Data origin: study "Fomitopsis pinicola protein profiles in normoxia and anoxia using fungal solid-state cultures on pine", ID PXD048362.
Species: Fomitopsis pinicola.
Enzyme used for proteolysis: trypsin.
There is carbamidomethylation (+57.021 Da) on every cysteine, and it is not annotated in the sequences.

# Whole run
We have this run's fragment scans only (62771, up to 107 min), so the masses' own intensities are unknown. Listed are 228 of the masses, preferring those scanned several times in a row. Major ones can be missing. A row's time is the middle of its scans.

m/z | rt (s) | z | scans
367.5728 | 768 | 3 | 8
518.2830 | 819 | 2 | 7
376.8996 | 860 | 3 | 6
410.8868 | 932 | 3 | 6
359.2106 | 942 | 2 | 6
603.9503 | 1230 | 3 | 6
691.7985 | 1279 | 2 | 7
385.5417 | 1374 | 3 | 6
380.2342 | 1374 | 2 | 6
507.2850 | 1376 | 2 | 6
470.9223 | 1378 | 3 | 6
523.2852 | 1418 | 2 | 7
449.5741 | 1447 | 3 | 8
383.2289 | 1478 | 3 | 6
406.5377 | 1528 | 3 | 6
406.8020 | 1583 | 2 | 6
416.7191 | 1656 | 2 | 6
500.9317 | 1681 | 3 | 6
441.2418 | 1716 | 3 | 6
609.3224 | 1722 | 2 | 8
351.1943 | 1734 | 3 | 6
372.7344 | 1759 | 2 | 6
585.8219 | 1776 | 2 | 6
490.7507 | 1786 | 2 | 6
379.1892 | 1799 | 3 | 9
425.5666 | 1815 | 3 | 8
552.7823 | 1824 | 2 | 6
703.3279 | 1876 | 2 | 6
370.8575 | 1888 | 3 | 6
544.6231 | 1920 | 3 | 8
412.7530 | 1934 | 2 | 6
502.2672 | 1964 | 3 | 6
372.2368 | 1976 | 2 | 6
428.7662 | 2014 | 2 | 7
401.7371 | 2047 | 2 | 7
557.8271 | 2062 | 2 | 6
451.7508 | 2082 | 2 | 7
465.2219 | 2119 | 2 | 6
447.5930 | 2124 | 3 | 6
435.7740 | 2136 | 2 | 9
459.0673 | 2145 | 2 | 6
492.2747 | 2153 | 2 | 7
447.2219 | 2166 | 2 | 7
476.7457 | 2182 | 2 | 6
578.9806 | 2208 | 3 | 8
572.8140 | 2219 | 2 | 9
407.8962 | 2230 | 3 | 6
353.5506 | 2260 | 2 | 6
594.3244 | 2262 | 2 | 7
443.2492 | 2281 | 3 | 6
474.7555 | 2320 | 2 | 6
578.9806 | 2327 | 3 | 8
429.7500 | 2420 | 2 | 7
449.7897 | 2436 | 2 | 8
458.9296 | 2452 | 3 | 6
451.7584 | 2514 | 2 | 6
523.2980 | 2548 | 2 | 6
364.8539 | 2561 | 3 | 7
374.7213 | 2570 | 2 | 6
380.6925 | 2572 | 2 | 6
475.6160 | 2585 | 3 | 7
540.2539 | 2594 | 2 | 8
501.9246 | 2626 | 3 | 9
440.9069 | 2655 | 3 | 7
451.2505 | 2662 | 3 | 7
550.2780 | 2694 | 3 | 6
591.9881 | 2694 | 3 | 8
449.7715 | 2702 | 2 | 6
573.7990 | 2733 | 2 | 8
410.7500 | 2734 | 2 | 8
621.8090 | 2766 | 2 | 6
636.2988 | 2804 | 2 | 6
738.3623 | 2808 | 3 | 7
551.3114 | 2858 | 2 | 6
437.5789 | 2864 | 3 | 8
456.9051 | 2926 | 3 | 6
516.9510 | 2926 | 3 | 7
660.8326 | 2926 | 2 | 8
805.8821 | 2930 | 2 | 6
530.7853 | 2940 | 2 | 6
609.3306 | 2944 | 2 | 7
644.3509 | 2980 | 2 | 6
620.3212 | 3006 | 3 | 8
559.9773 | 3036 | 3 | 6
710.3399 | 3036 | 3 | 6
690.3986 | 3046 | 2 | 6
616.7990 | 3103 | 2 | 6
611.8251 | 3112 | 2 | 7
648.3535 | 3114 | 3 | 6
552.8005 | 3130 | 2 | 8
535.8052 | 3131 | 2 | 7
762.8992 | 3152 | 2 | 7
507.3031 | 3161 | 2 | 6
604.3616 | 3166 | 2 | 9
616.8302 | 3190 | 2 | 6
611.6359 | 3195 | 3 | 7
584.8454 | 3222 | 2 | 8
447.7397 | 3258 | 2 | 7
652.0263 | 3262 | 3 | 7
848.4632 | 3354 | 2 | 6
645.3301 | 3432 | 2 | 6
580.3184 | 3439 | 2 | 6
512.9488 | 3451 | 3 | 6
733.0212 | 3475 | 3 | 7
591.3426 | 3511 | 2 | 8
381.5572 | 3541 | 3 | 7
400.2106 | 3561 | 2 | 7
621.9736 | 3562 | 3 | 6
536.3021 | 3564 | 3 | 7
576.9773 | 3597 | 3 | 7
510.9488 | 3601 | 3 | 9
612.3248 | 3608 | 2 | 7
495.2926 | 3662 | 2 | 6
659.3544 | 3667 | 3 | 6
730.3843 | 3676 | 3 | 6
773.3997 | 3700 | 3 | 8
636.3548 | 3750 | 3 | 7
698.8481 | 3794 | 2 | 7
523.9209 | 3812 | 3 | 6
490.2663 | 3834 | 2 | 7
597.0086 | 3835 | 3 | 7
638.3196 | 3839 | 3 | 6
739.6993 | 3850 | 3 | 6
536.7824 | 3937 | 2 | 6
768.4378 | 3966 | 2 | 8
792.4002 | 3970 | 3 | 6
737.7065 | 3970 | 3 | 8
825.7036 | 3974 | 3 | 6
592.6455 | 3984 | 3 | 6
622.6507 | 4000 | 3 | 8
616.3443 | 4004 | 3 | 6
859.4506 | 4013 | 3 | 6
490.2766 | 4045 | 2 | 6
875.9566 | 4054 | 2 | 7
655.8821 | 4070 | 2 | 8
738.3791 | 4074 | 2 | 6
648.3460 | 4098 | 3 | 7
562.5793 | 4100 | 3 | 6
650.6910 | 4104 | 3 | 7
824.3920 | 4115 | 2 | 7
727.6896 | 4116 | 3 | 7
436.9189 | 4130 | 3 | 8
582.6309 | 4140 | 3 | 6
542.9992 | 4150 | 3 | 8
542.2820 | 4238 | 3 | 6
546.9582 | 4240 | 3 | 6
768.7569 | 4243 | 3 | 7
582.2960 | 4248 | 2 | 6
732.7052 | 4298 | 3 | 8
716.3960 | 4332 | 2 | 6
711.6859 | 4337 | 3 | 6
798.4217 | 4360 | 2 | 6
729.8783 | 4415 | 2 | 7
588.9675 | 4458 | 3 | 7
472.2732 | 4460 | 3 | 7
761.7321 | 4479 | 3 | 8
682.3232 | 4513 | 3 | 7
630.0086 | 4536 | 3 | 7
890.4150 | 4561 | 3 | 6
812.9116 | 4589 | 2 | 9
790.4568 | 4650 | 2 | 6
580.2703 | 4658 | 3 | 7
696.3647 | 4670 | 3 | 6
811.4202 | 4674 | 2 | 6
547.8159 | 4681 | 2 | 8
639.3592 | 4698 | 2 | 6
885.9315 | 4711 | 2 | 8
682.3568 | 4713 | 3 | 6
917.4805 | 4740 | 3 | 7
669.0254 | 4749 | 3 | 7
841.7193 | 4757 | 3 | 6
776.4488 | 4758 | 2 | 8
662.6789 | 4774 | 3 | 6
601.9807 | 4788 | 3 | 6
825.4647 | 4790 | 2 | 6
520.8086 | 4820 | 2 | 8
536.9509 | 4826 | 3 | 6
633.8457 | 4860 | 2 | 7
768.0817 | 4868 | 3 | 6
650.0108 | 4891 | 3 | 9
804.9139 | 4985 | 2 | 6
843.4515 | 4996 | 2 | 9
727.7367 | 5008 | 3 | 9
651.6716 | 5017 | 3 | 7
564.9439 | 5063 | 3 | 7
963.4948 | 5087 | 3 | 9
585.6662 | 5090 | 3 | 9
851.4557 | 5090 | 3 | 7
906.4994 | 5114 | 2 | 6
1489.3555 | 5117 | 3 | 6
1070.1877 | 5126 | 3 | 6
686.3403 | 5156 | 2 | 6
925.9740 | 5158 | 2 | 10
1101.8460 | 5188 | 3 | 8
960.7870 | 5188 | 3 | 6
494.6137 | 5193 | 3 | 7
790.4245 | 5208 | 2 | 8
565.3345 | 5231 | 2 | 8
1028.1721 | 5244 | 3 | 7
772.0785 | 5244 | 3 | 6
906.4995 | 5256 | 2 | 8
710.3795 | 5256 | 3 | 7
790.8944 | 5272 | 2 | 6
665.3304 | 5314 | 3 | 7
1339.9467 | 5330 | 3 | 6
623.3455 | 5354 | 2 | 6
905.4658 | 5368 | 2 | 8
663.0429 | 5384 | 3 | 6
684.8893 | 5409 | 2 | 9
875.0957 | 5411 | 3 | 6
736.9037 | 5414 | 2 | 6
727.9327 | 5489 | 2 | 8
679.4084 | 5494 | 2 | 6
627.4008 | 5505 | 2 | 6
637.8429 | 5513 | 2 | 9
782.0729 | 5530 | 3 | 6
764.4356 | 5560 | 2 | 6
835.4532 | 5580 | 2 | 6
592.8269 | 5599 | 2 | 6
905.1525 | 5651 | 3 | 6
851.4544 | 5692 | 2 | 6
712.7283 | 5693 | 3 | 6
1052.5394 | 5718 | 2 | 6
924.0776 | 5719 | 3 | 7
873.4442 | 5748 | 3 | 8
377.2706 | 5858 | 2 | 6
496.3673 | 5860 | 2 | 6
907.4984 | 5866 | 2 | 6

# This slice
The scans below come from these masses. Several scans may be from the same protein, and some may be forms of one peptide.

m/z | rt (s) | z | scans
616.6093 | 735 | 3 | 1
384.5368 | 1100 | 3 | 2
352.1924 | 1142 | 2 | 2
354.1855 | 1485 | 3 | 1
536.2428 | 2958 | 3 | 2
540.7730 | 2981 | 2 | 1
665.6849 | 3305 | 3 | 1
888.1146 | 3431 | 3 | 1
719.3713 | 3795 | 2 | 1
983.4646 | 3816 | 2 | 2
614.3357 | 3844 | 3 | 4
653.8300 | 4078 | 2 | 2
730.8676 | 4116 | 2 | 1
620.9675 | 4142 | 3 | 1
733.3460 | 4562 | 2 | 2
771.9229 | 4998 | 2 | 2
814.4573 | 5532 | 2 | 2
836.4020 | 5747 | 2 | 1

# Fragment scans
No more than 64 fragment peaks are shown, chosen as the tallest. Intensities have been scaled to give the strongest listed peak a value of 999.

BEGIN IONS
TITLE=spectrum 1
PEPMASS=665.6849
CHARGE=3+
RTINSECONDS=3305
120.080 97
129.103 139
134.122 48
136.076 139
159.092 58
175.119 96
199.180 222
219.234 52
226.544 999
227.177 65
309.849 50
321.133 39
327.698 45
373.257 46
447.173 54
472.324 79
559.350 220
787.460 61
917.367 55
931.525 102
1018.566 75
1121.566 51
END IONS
Peptide call: LLADKTDGYSGSDISVVVR, 0.99
Protein: vesicle-fusing ATPase (FOMPIDRAFT_1037661, S8DZZ1, Fomitopsis schrenkii)
Assigned peaks: a2 199.180, y5 559.350, immonium Y 136.076, y9 931.525, y1 175.119, y4 472.324, y10 1018.566, b2 227.177, y7 787.460, b11 1121.566, y3 373.257

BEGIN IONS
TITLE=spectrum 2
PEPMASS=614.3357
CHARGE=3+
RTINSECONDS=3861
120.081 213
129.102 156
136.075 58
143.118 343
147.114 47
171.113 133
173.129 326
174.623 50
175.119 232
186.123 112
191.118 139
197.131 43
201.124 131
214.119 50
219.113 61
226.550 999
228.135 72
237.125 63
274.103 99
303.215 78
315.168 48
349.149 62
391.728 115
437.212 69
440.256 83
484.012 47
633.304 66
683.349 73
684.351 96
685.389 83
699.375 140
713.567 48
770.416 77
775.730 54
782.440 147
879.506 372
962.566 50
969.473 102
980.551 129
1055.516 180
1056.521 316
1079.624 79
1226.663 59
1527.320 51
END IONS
Peptide call: SLNVSNFVTPPPGLDKR, 0.98
Protein: Oxidative stress survival Svf1-like protein (FOMPIDRAFT_96051, S8G5T7, Fomitopsis schrenkii)
Assigned peaks: y8 879.506, a2 173.129, y1 175.119, immonium F 120.081, y7 782.440, b2 201.124, y9 980.551, y7(2+) 391.728, y8(2+) 440.256, y6 685.389, y10 1079.624, y2 303.215, int. SNF 349.149, b3 315.168

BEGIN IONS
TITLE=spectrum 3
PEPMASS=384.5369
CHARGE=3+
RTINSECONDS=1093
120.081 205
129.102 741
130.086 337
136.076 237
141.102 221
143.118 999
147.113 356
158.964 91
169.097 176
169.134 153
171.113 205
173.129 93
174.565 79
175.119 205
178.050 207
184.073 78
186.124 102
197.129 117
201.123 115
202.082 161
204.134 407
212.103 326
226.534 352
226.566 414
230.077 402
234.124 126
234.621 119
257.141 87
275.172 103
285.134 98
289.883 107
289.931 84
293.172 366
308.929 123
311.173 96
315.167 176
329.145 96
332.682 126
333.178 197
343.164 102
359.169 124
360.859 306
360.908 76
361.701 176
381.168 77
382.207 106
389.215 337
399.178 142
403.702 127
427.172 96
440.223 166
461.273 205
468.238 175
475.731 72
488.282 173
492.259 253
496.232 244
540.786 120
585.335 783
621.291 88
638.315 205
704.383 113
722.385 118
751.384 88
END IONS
Peptide call: APNFHPVNAGK, 0.99
Protein: Oxidative stress survival Svf1-like protein (FOMPIDRAFT_96051, S8G5T7, Fomitopsis schrenkii)
Assigned peaks: y6 585.335, y1-18 129.102, y2 204.134, y6(2+) 293.172, y1 147.113, y1-17 130.086, y4 389.215, y10(3+) 360.859, y9(2+) 492.259, int. PNFH 496.232, a2 141.102, immonium F 120.081, y7(2+) 361.701, b2 169.097, y5 488.282, int. NFH 399.178, int. PNF 359.169, y10(2+) 540.786, int. PVNA 382.207, y3 275.172, y2-18 186.124, int. PVN 311.173

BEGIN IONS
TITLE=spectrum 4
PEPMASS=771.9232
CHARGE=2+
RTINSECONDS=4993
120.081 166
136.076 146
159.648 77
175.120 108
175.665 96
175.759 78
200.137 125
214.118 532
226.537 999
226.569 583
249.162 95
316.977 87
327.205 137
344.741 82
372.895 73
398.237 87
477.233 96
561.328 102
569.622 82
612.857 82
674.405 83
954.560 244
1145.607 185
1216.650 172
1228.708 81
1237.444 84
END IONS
Peptide call: VNLADDLQISLDVK, 0.90
Protein: Oxidative stress survival Svf1-like protein (FOMPIDRAFT_96051, S8G5T7, Fomitopsis schrenkii)
Assigned peaks: b2 214.118, y10 1145.607, y11 1216.650, b3 327.205, y5 561.328, b4 398.237, y6 674.405

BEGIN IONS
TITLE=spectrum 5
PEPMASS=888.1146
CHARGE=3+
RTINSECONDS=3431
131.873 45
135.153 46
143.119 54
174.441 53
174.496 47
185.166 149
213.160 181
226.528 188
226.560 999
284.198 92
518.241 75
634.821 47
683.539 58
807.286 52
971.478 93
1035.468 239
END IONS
Peptide call: LVAVTAETKYPDEPLPETAEVM[Oxidation]SR, 0.60
Protein: Oxidative stress survival Svf1-like protein (FOMPIDRAFT_96051, S8G5T7, Fomitopsis schrenkii), if the peptide is right
Assigned peaks: y9 1035.468, b2 213.160, a2 185.166, y9-64 971.478, b3 284.198, y9(2+) 518.241

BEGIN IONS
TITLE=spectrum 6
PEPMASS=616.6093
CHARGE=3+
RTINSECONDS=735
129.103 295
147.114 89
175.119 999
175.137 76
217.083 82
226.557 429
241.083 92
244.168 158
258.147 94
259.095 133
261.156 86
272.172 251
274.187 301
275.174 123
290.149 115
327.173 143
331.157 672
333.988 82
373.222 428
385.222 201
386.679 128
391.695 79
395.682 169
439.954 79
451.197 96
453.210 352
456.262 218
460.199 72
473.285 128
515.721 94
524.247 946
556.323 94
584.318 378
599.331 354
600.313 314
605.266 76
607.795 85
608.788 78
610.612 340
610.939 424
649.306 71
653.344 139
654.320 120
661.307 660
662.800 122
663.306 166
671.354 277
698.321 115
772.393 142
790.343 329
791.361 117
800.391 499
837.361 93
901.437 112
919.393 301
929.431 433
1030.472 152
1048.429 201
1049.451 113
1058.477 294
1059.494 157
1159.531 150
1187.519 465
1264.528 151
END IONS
Peptide call: RVEAQSEEEEHAYDR, 0.99
Protein: Pyridoxamine 5'-phosphate oxidase Alr4036 family FMN-binding domain-containing protein (FOMPIDRAFT_1042770, S8E380, Fomitopsis schrenkii)
Assigned peaks: y1 175.119, y4 524.247, y5(2+) 331.157, y5 661.307, b7 800.391, b10 1187.519, b8 929.431, p-17(3+) 610.939, b5 584.318, y3 453.210, p-18(3+) 610.612, y6 790.343, y7 919.393, b9 1058.477, b6 671.354, b4 456.262, b3 385.222, y8 1048.429, y6(2+) 395.682, b11(2+) M+1 663.306, y10 1264.528, a10 1159.531, b6-18(2+) 327.173, a7 772.393, b6-18 653.344, int. EE 259.095, y6-18(2+) 386.679, b11(2+) 662.800, b6-17 654.320, y2 290.149, b12(2+) 698.321, a8 901.437, y7-18(2+) 451.197, y8-18(2+) 515.721, a5 556.323, b14(2+) 837.361, int. EE-18 241.083, int. SE 217.083, b7-18(2+) 391.695, y7(2+) 460.199

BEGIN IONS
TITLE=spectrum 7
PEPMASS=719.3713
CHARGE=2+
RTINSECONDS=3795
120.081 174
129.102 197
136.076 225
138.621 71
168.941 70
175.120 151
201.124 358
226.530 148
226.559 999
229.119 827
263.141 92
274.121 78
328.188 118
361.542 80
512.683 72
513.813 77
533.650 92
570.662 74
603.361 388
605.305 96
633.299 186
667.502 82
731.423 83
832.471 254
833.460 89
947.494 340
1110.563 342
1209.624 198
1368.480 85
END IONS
Peptide call: VEVYDTQPAFLR, 0.99
Protein: Pyridoxamine 5'-phosphate oxidase Alr4036 family FMN-binding domain-containing protein (FOMPIDRAFT_1042770, S8E380, Fomitopsis schrenkii)
Assigned peaks: b2 229.119, y5 603.361, a2 201.124, y9 1110.563, y8 947.494, y7 832.471, immonium Y 136.076, y10 1209.624, immonium F 120.081, y1 175.120, b3 328.188, int. VY 263.141, y6 731.423

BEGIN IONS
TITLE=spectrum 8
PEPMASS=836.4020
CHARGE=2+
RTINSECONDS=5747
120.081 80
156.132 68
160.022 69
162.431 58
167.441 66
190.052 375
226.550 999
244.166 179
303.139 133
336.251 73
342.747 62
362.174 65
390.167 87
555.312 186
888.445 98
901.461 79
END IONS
Peptide call: [Acetyl]-M[Oxidation]LSSFFSTSAPVDPK, 0.90
Protein: Oxidative stress survival Svf1-like protein (FOMPIDRAFT_96051, S8G5T7, Fomitopsis schrenkii)
Assigned peaks: b1 190.052, y5 555.312, y2 244.166, b2 303.139, b3 390.167, immonium F 120.081, y9 901.461, a3 362.174

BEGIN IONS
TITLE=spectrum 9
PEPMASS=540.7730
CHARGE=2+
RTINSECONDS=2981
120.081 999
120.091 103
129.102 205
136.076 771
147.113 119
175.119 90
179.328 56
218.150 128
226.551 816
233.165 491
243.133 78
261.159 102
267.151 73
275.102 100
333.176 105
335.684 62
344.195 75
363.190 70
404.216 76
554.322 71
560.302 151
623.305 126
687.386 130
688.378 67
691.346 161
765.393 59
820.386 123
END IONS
Peptide call: FLEMGVADAK, 0.99
Protein: Cytochrome P450 (FOMPIDRAFT_91063, S8FNY4, Fomitopsis schrenkii)
Assigned peaks: immonium F 120.081, a2 233.165, y1-18 129.102, y7 691.346, y6 560.302, y2 218.150, y8 820.386, y1 147.113, y3 333.176, b2 261.159, int. LE 243.133, y4 404.216

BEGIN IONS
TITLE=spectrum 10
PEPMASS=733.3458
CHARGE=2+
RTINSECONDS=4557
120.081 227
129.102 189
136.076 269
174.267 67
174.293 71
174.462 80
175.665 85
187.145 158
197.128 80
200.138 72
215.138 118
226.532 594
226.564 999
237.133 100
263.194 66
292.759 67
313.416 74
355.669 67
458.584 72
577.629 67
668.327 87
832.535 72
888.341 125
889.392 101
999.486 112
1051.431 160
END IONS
Peptide call: KDEEWAEYVTVP, 0.60
Protein: Pyridoxamine 5'-phosphate oxidase Alr4036 family FMN-binding domain-containing protein (FOMPIDRAFT_1042770, S8E380, Fomitopsis schrenkii), if the peptide is right
Assigned peaks: immonium Y 136.076, b8 1051.431, y2 215.138, y2-18 197.128

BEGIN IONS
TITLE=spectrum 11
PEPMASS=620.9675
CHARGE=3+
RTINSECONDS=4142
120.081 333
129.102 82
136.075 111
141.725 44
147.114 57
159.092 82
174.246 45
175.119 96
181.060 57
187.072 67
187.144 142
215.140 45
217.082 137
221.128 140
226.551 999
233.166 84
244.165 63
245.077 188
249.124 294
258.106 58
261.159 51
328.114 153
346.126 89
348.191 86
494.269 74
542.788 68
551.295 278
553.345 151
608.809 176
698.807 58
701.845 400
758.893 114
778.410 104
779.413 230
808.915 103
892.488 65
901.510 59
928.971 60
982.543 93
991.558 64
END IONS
Peptide call: DETIWDNPSVFRPER, 0.99
Protein: Cytochrome P450 (FOMPIDRAFT_91063, S8FNY4, Fomitopsis schrenkii)
Assigned peaks: y11(2+) 701.845, immonium F 120.081, y9(2+) 551.295, b2 245.077, y10(2+) 608.809, b3-18 328.114, a2 217.082, y13(2+) 808.915, y1 175.119, b3 346.126, immonium W 159.092, y8(2+) 494.269, y9-17(2+) 542.788

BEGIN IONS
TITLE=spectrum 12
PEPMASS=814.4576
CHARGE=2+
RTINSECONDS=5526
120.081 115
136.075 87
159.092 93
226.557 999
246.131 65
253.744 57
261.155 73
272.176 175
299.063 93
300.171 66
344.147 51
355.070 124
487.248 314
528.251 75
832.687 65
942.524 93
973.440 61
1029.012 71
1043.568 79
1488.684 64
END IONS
Peptide call: WLTALTTALGLPENK, 0.90
Protein: Pyridoxamine 5'-phosphate oxidase Alr4036 family FMN-binding domain-containing protein (FOMPIDRAFT_1042770, S8E380, Fomitopsis schrenkii)
Assigned peaks: y4 487.248, a2 272.176, y9 942.524, immonium W 159.092, y10 1043.568, y2 261.155, b2 300.171

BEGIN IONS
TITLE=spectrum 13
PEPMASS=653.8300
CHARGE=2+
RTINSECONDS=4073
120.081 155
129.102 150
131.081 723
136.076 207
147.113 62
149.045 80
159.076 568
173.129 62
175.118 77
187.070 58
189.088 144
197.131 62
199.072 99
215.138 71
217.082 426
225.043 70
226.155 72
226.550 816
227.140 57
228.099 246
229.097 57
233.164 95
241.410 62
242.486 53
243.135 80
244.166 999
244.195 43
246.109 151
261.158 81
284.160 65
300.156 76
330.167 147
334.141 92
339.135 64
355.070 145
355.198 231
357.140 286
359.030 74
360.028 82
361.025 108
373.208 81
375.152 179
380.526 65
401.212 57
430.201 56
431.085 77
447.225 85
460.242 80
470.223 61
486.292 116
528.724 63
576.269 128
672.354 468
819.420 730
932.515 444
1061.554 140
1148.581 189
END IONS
Peptide call: SASELFGELEPK, 0.99
Protein: Oxidative stress survival Svf1-like protein (FOMPIDRAFT_96051, S8G5T7, Fomitopsis schrenkii)
Assigned peaks: y2 244.166, y7 819.420, a2 131.081, b2 159.076, y6 672.354, y8 932.515, int. SE 217.082, b4-18 357.140, b3-18 228.099, y3-18 355.198, y10 1148.581, b4 375.152, immonium F 120.081, b3 246.109, y1-18 129.102, int. SEL 330.167, int. SE-28 189.088, y9 1061.554, y4 486.292, int. SE-18 199.072, int. LF-28 233.164, int. FGE 334.141, int. ELFG 447.225, int. LF 261.158, y3 373.208, int. EL 243.135, int. GEL 300.156, y2-18 226.155, int. EL-28 215.138, y1 147.113, b5-18 470.223, int. GE 187.070, y7-18(2+) 401.212, y2-17 227.140

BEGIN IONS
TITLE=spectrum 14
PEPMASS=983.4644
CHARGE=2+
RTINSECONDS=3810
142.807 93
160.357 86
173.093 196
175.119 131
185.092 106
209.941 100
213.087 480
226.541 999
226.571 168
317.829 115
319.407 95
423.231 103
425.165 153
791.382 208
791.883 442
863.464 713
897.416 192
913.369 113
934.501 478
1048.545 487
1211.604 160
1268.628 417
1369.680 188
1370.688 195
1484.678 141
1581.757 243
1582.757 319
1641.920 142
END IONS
Peptide call: TAPDPDTGYNAPTELTFR, 0.99
Protein: Oxidative stress survival Svf1-like protein (FOMPIDRAFT_96051, S8G5T7, Fomitopsis schrenkii)
Assigned peaks: y7 863.464, y9 1048.545, int. PD 213.087, y8 934.501, y11 1268.628, y14 M+1 1582.757, y14 1581.757, y14(2+) 791.382, b2 173.093, y12 M+1 1370.688, y16(2+) 897.416, y12 1369.680, y10 1211.604, int. PDPD 425.165, y1 175.119, int. PD-28 185.092, y3 423.231

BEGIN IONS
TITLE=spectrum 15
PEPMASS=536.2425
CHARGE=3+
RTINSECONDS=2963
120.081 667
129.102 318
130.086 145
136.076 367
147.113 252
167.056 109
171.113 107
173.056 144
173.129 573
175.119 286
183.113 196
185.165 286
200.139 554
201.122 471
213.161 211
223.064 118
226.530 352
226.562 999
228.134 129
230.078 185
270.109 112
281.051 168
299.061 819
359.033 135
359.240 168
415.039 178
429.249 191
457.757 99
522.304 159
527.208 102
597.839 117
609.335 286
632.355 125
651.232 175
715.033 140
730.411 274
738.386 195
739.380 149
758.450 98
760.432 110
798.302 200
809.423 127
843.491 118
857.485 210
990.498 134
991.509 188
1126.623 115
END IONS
Peptide call: DHPGDEFAESYAIR, 0.99
Protein: Oxidative stress survival Svf1-like protein (FOMPIDRAFT_96051, S8G5T7, Fomitopsis schrenkii)
Assigned peaks: immonium F 120.081, immonium Y 136.076, y1 175.119, y5 609.335, b7 798.302, y6 738.386, b6 651.232, y3 359.240, y4 522.304, y7 809.423, int. PGD 270.109

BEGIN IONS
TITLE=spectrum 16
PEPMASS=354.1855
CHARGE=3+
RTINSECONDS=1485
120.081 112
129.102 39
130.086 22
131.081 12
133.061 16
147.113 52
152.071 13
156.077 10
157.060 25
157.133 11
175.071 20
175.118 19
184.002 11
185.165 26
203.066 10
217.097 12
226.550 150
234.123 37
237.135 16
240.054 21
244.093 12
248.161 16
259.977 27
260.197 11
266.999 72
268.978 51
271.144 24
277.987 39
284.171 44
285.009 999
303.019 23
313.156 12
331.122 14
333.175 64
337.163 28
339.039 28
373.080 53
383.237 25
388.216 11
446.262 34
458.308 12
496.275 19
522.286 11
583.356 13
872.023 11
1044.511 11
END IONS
Peptide call: SDQFSIVHK, 0.90
Protein: Oxidative stress survival Svf1-like protein (FOMPIDRAFT_96051, S8G5T7, Fomitopsis schrenkii)
Assigned peaks: immonium F 120.081, y1 147.113, y2 284.171, y1-18 129.102, y3 383.237, y1-17 130.086, a2 175.071, b3 331.122, y5 583.356, b2 203.066

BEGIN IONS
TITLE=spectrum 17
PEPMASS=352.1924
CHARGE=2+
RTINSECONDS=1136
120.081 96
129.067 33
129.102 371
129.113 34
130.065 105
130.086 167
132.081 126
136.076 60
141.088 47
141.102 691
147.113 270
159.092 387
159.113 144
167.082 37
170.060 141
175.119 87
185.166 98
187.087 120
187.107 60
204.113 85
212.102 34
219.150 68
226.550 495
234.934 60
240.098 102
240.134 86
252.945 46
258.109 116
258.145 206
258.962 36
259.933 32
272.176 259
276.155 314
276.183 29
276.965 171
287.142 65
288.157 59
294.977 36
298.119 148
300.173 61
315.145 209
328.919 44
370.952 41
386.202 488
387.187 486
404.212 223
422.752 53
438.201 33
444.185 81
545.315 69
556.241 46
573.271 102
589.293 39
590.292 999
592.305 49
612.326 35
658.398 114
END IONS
Peptide call: no reliable match

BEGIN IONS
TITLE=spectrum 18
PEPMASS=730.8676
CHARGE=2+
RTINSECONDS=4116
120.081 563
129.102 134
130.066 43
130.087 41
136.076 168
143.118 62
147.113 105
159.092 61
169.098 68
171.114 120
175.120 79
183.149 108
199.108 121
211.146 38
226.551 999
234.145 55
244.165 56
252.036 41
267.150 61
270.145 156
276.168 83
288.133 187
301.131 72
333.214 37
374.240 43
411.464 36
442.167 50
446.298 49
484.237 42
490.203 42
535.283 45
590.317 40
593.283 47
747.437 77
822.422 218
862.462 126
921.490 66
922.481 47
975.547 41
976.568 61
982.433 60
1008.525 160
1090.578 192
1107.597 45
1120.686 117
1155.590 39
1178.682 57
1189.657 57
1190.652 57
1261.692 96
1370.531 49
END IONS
Peptide call: GTFFSVSSSDLVSK, 0.99
Protein: vesicle-fusing ATPase (FOMPIDRAFT_1037661, S8DZZ1, Fomitopsis schrenkii)
Assigned peaks: immonium F 120.081, y8 822.422, b3-18 288.133, y10 1008.525, y1-18 129.102, y1 147.113, y9 921.490, y2 234.145, y4 446.298, y1-17 130.087, y11 1155.590, y3 333.214

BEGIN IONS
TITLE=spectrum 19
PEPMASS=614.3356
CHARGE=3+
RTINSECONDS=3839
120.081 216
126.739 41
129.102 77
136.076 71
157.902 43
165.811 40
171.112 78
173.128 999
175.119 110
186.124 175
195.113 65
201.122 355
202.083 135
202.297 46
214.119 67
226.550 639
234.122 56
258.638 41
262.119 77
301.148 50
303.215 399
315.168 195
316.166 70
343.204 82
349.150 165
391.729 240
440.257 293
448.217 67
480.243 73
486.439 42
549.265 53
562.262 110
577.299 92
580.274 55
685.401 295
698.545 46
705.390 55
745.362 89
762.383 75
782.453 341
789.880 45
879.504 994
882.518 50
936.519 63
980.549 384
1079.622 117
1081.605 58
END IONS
Same precursor as scan 2 and at about the same time. Recurring here: scan 2's y2, y6, y7, y7(2+), y8, y8(2+), y9 and y10.
Peptide call: SLNVSNFVTPPPGLDKR, 0.98
Protein: Oxidative stress survival Svf1-like protein (FOMPIDRAFT_96051, S8G5T7, Fomitopsis schrenkii)
Assigned peaks: a2 173.128, y8 879.504, y2 303.215, y9 980.549, b2 201.122, y7 782.453, y6 685.401, y8(2+) 440.257, y7(2+) 391.729, immonium F 120.081, b3 315.168, int. NV-28 186.124, int. SNF 349.150, int. SN 202.083, y10 1079.622, y1 175.119, int. PPPGLD 577.299, b7-17 745.362, y6(2+) 343.204, int. GL 171.112, int. NF 262.119, b7 762.383, int. PPGLD 480.243, int. NV 214.119, int. VSNF 448.217, int. PP 195.113, int. NF-28 234.122, y13-18(2+) 705.390, int. NVS 301.148

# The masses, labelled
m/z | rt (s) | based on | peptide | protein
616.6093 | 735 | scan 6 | RVEAQSEEEEHAYDR | Pyridoxamine 5'-phosphate oxidase Alr4036 family FMN-binding domain-containing protein (S8E380)
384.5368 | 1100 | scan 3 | APNFHPVNAGK | Oxidative stress survival Svf1-like protein (S8G5T7)
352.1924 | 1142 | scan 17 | unknown | -
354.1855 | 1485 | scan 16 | SDQFSIVHK | Oxidative stress survival Svf1-like protein (S8G5T7)
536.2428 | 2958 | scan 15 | DHPGDEFAESYAIR | Oxidative stress survival Svf1-like protein (S8G5T7)
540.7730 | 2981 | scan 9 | FLEMGVADAK | Cytochrome P450 (S8FNY4)
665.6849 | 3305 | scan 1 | LLADKTDGYSGSDISVVVR | vesicle-fusing ATPase (S8DZZ1)
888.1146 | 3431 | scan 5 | LVAVTAETKYPDEPLPETAEVM[Oxidation]SR (uncertain) | Oxidative stress survival Svf1-like protein (S8G5T7), if the peptide is right
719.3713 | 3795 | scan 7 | VEVYDTQPAFLR | Pyridoxamine 5'-phosphate oxidase Alr4036 family FMN-binding domain-containing protein (S8E380)
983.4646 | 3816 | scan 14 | TAPDPDTGYNAPTELTFR | Oxidative stress survival Svf1-like protein (S8G5T7)
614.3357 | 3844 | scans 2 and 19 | SLNVSNFVTPPPGLDKR | Oxidative stress survival Svf1-like protein (S8G5T7)
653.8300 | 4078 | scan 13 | SASELFGELEPK | Oxidative stress survival Svf1-like protein (S8G5T7)
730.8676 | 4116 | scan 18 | GTFFSVSSSDLVSK | vesicle-fusing ATPase (S8DZZ1)
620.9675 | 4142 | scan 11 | DETIWDNPSVFRPER | Cytochrome P450 (S8FNY4)
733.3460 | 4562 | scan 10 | KDEEWAEYVTVP (uncertain) | Pyridoxamine 5'-phosphate oxidase Alr4036 family FMN-binding domain-containing protein (S8E380), if the peptide is right
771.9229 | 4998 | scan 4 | VNLADDLQISLDVK | Oxidative stress survival Svf1-like protein (S8G5T7)
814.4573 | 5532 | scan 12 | WLTALTTALGLPENK | Pyridoxamine 5'-phosphate oxidase Alr4036 family FMN-binding domain-containing protein (S8E380)
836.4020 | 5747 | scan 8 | [Acetyl]-M[Oxidation]LSSFFSTSAPVDPK | Oxidative stress survival Svf1-like protein (S8G5T7)

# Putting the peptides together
- Scans 1 and 18: 2 peptides of vesicle-fusing ATPase (FOMPIDRAFT_1037661, S8DZZ1, Fomitopsis schrenkii). These scans cover residues 190-203 and 324-342 of its 436 residues.
- Scans 2, 3, 4, 8, 13, 14, 15, 16 and 19: 8 peptides of Oxidative stress survival Svf1-like protein (FOMPIDRAFT_96051, S8G5T7, Fomitopsis schrenkii). These scans cover residues 1-38, 99-115, 119-155 and 310-327 of its 425 residues. Scan 5 may belong here too.
- Scans 6, 7 and 12: 3 peptides of Pyridoxamine 5'-phosphate oxidase Alr4036 family FMN-binding domain-containing protein (FOMPIDRAFT_1042770, S8E380, Fomitopsis schrenkii). These scans cover residues 7-21, 135-146 and 174-188 of its 232 residues. Scan 10 may belong here too.
- Scans 9 and 11: 2 peptides of Cytochrome P450 (FOMPIDRAFT_91063, S8FNY4, Fomitopsis schrenkii). These scans cover residues 357-381 of its 474 residues.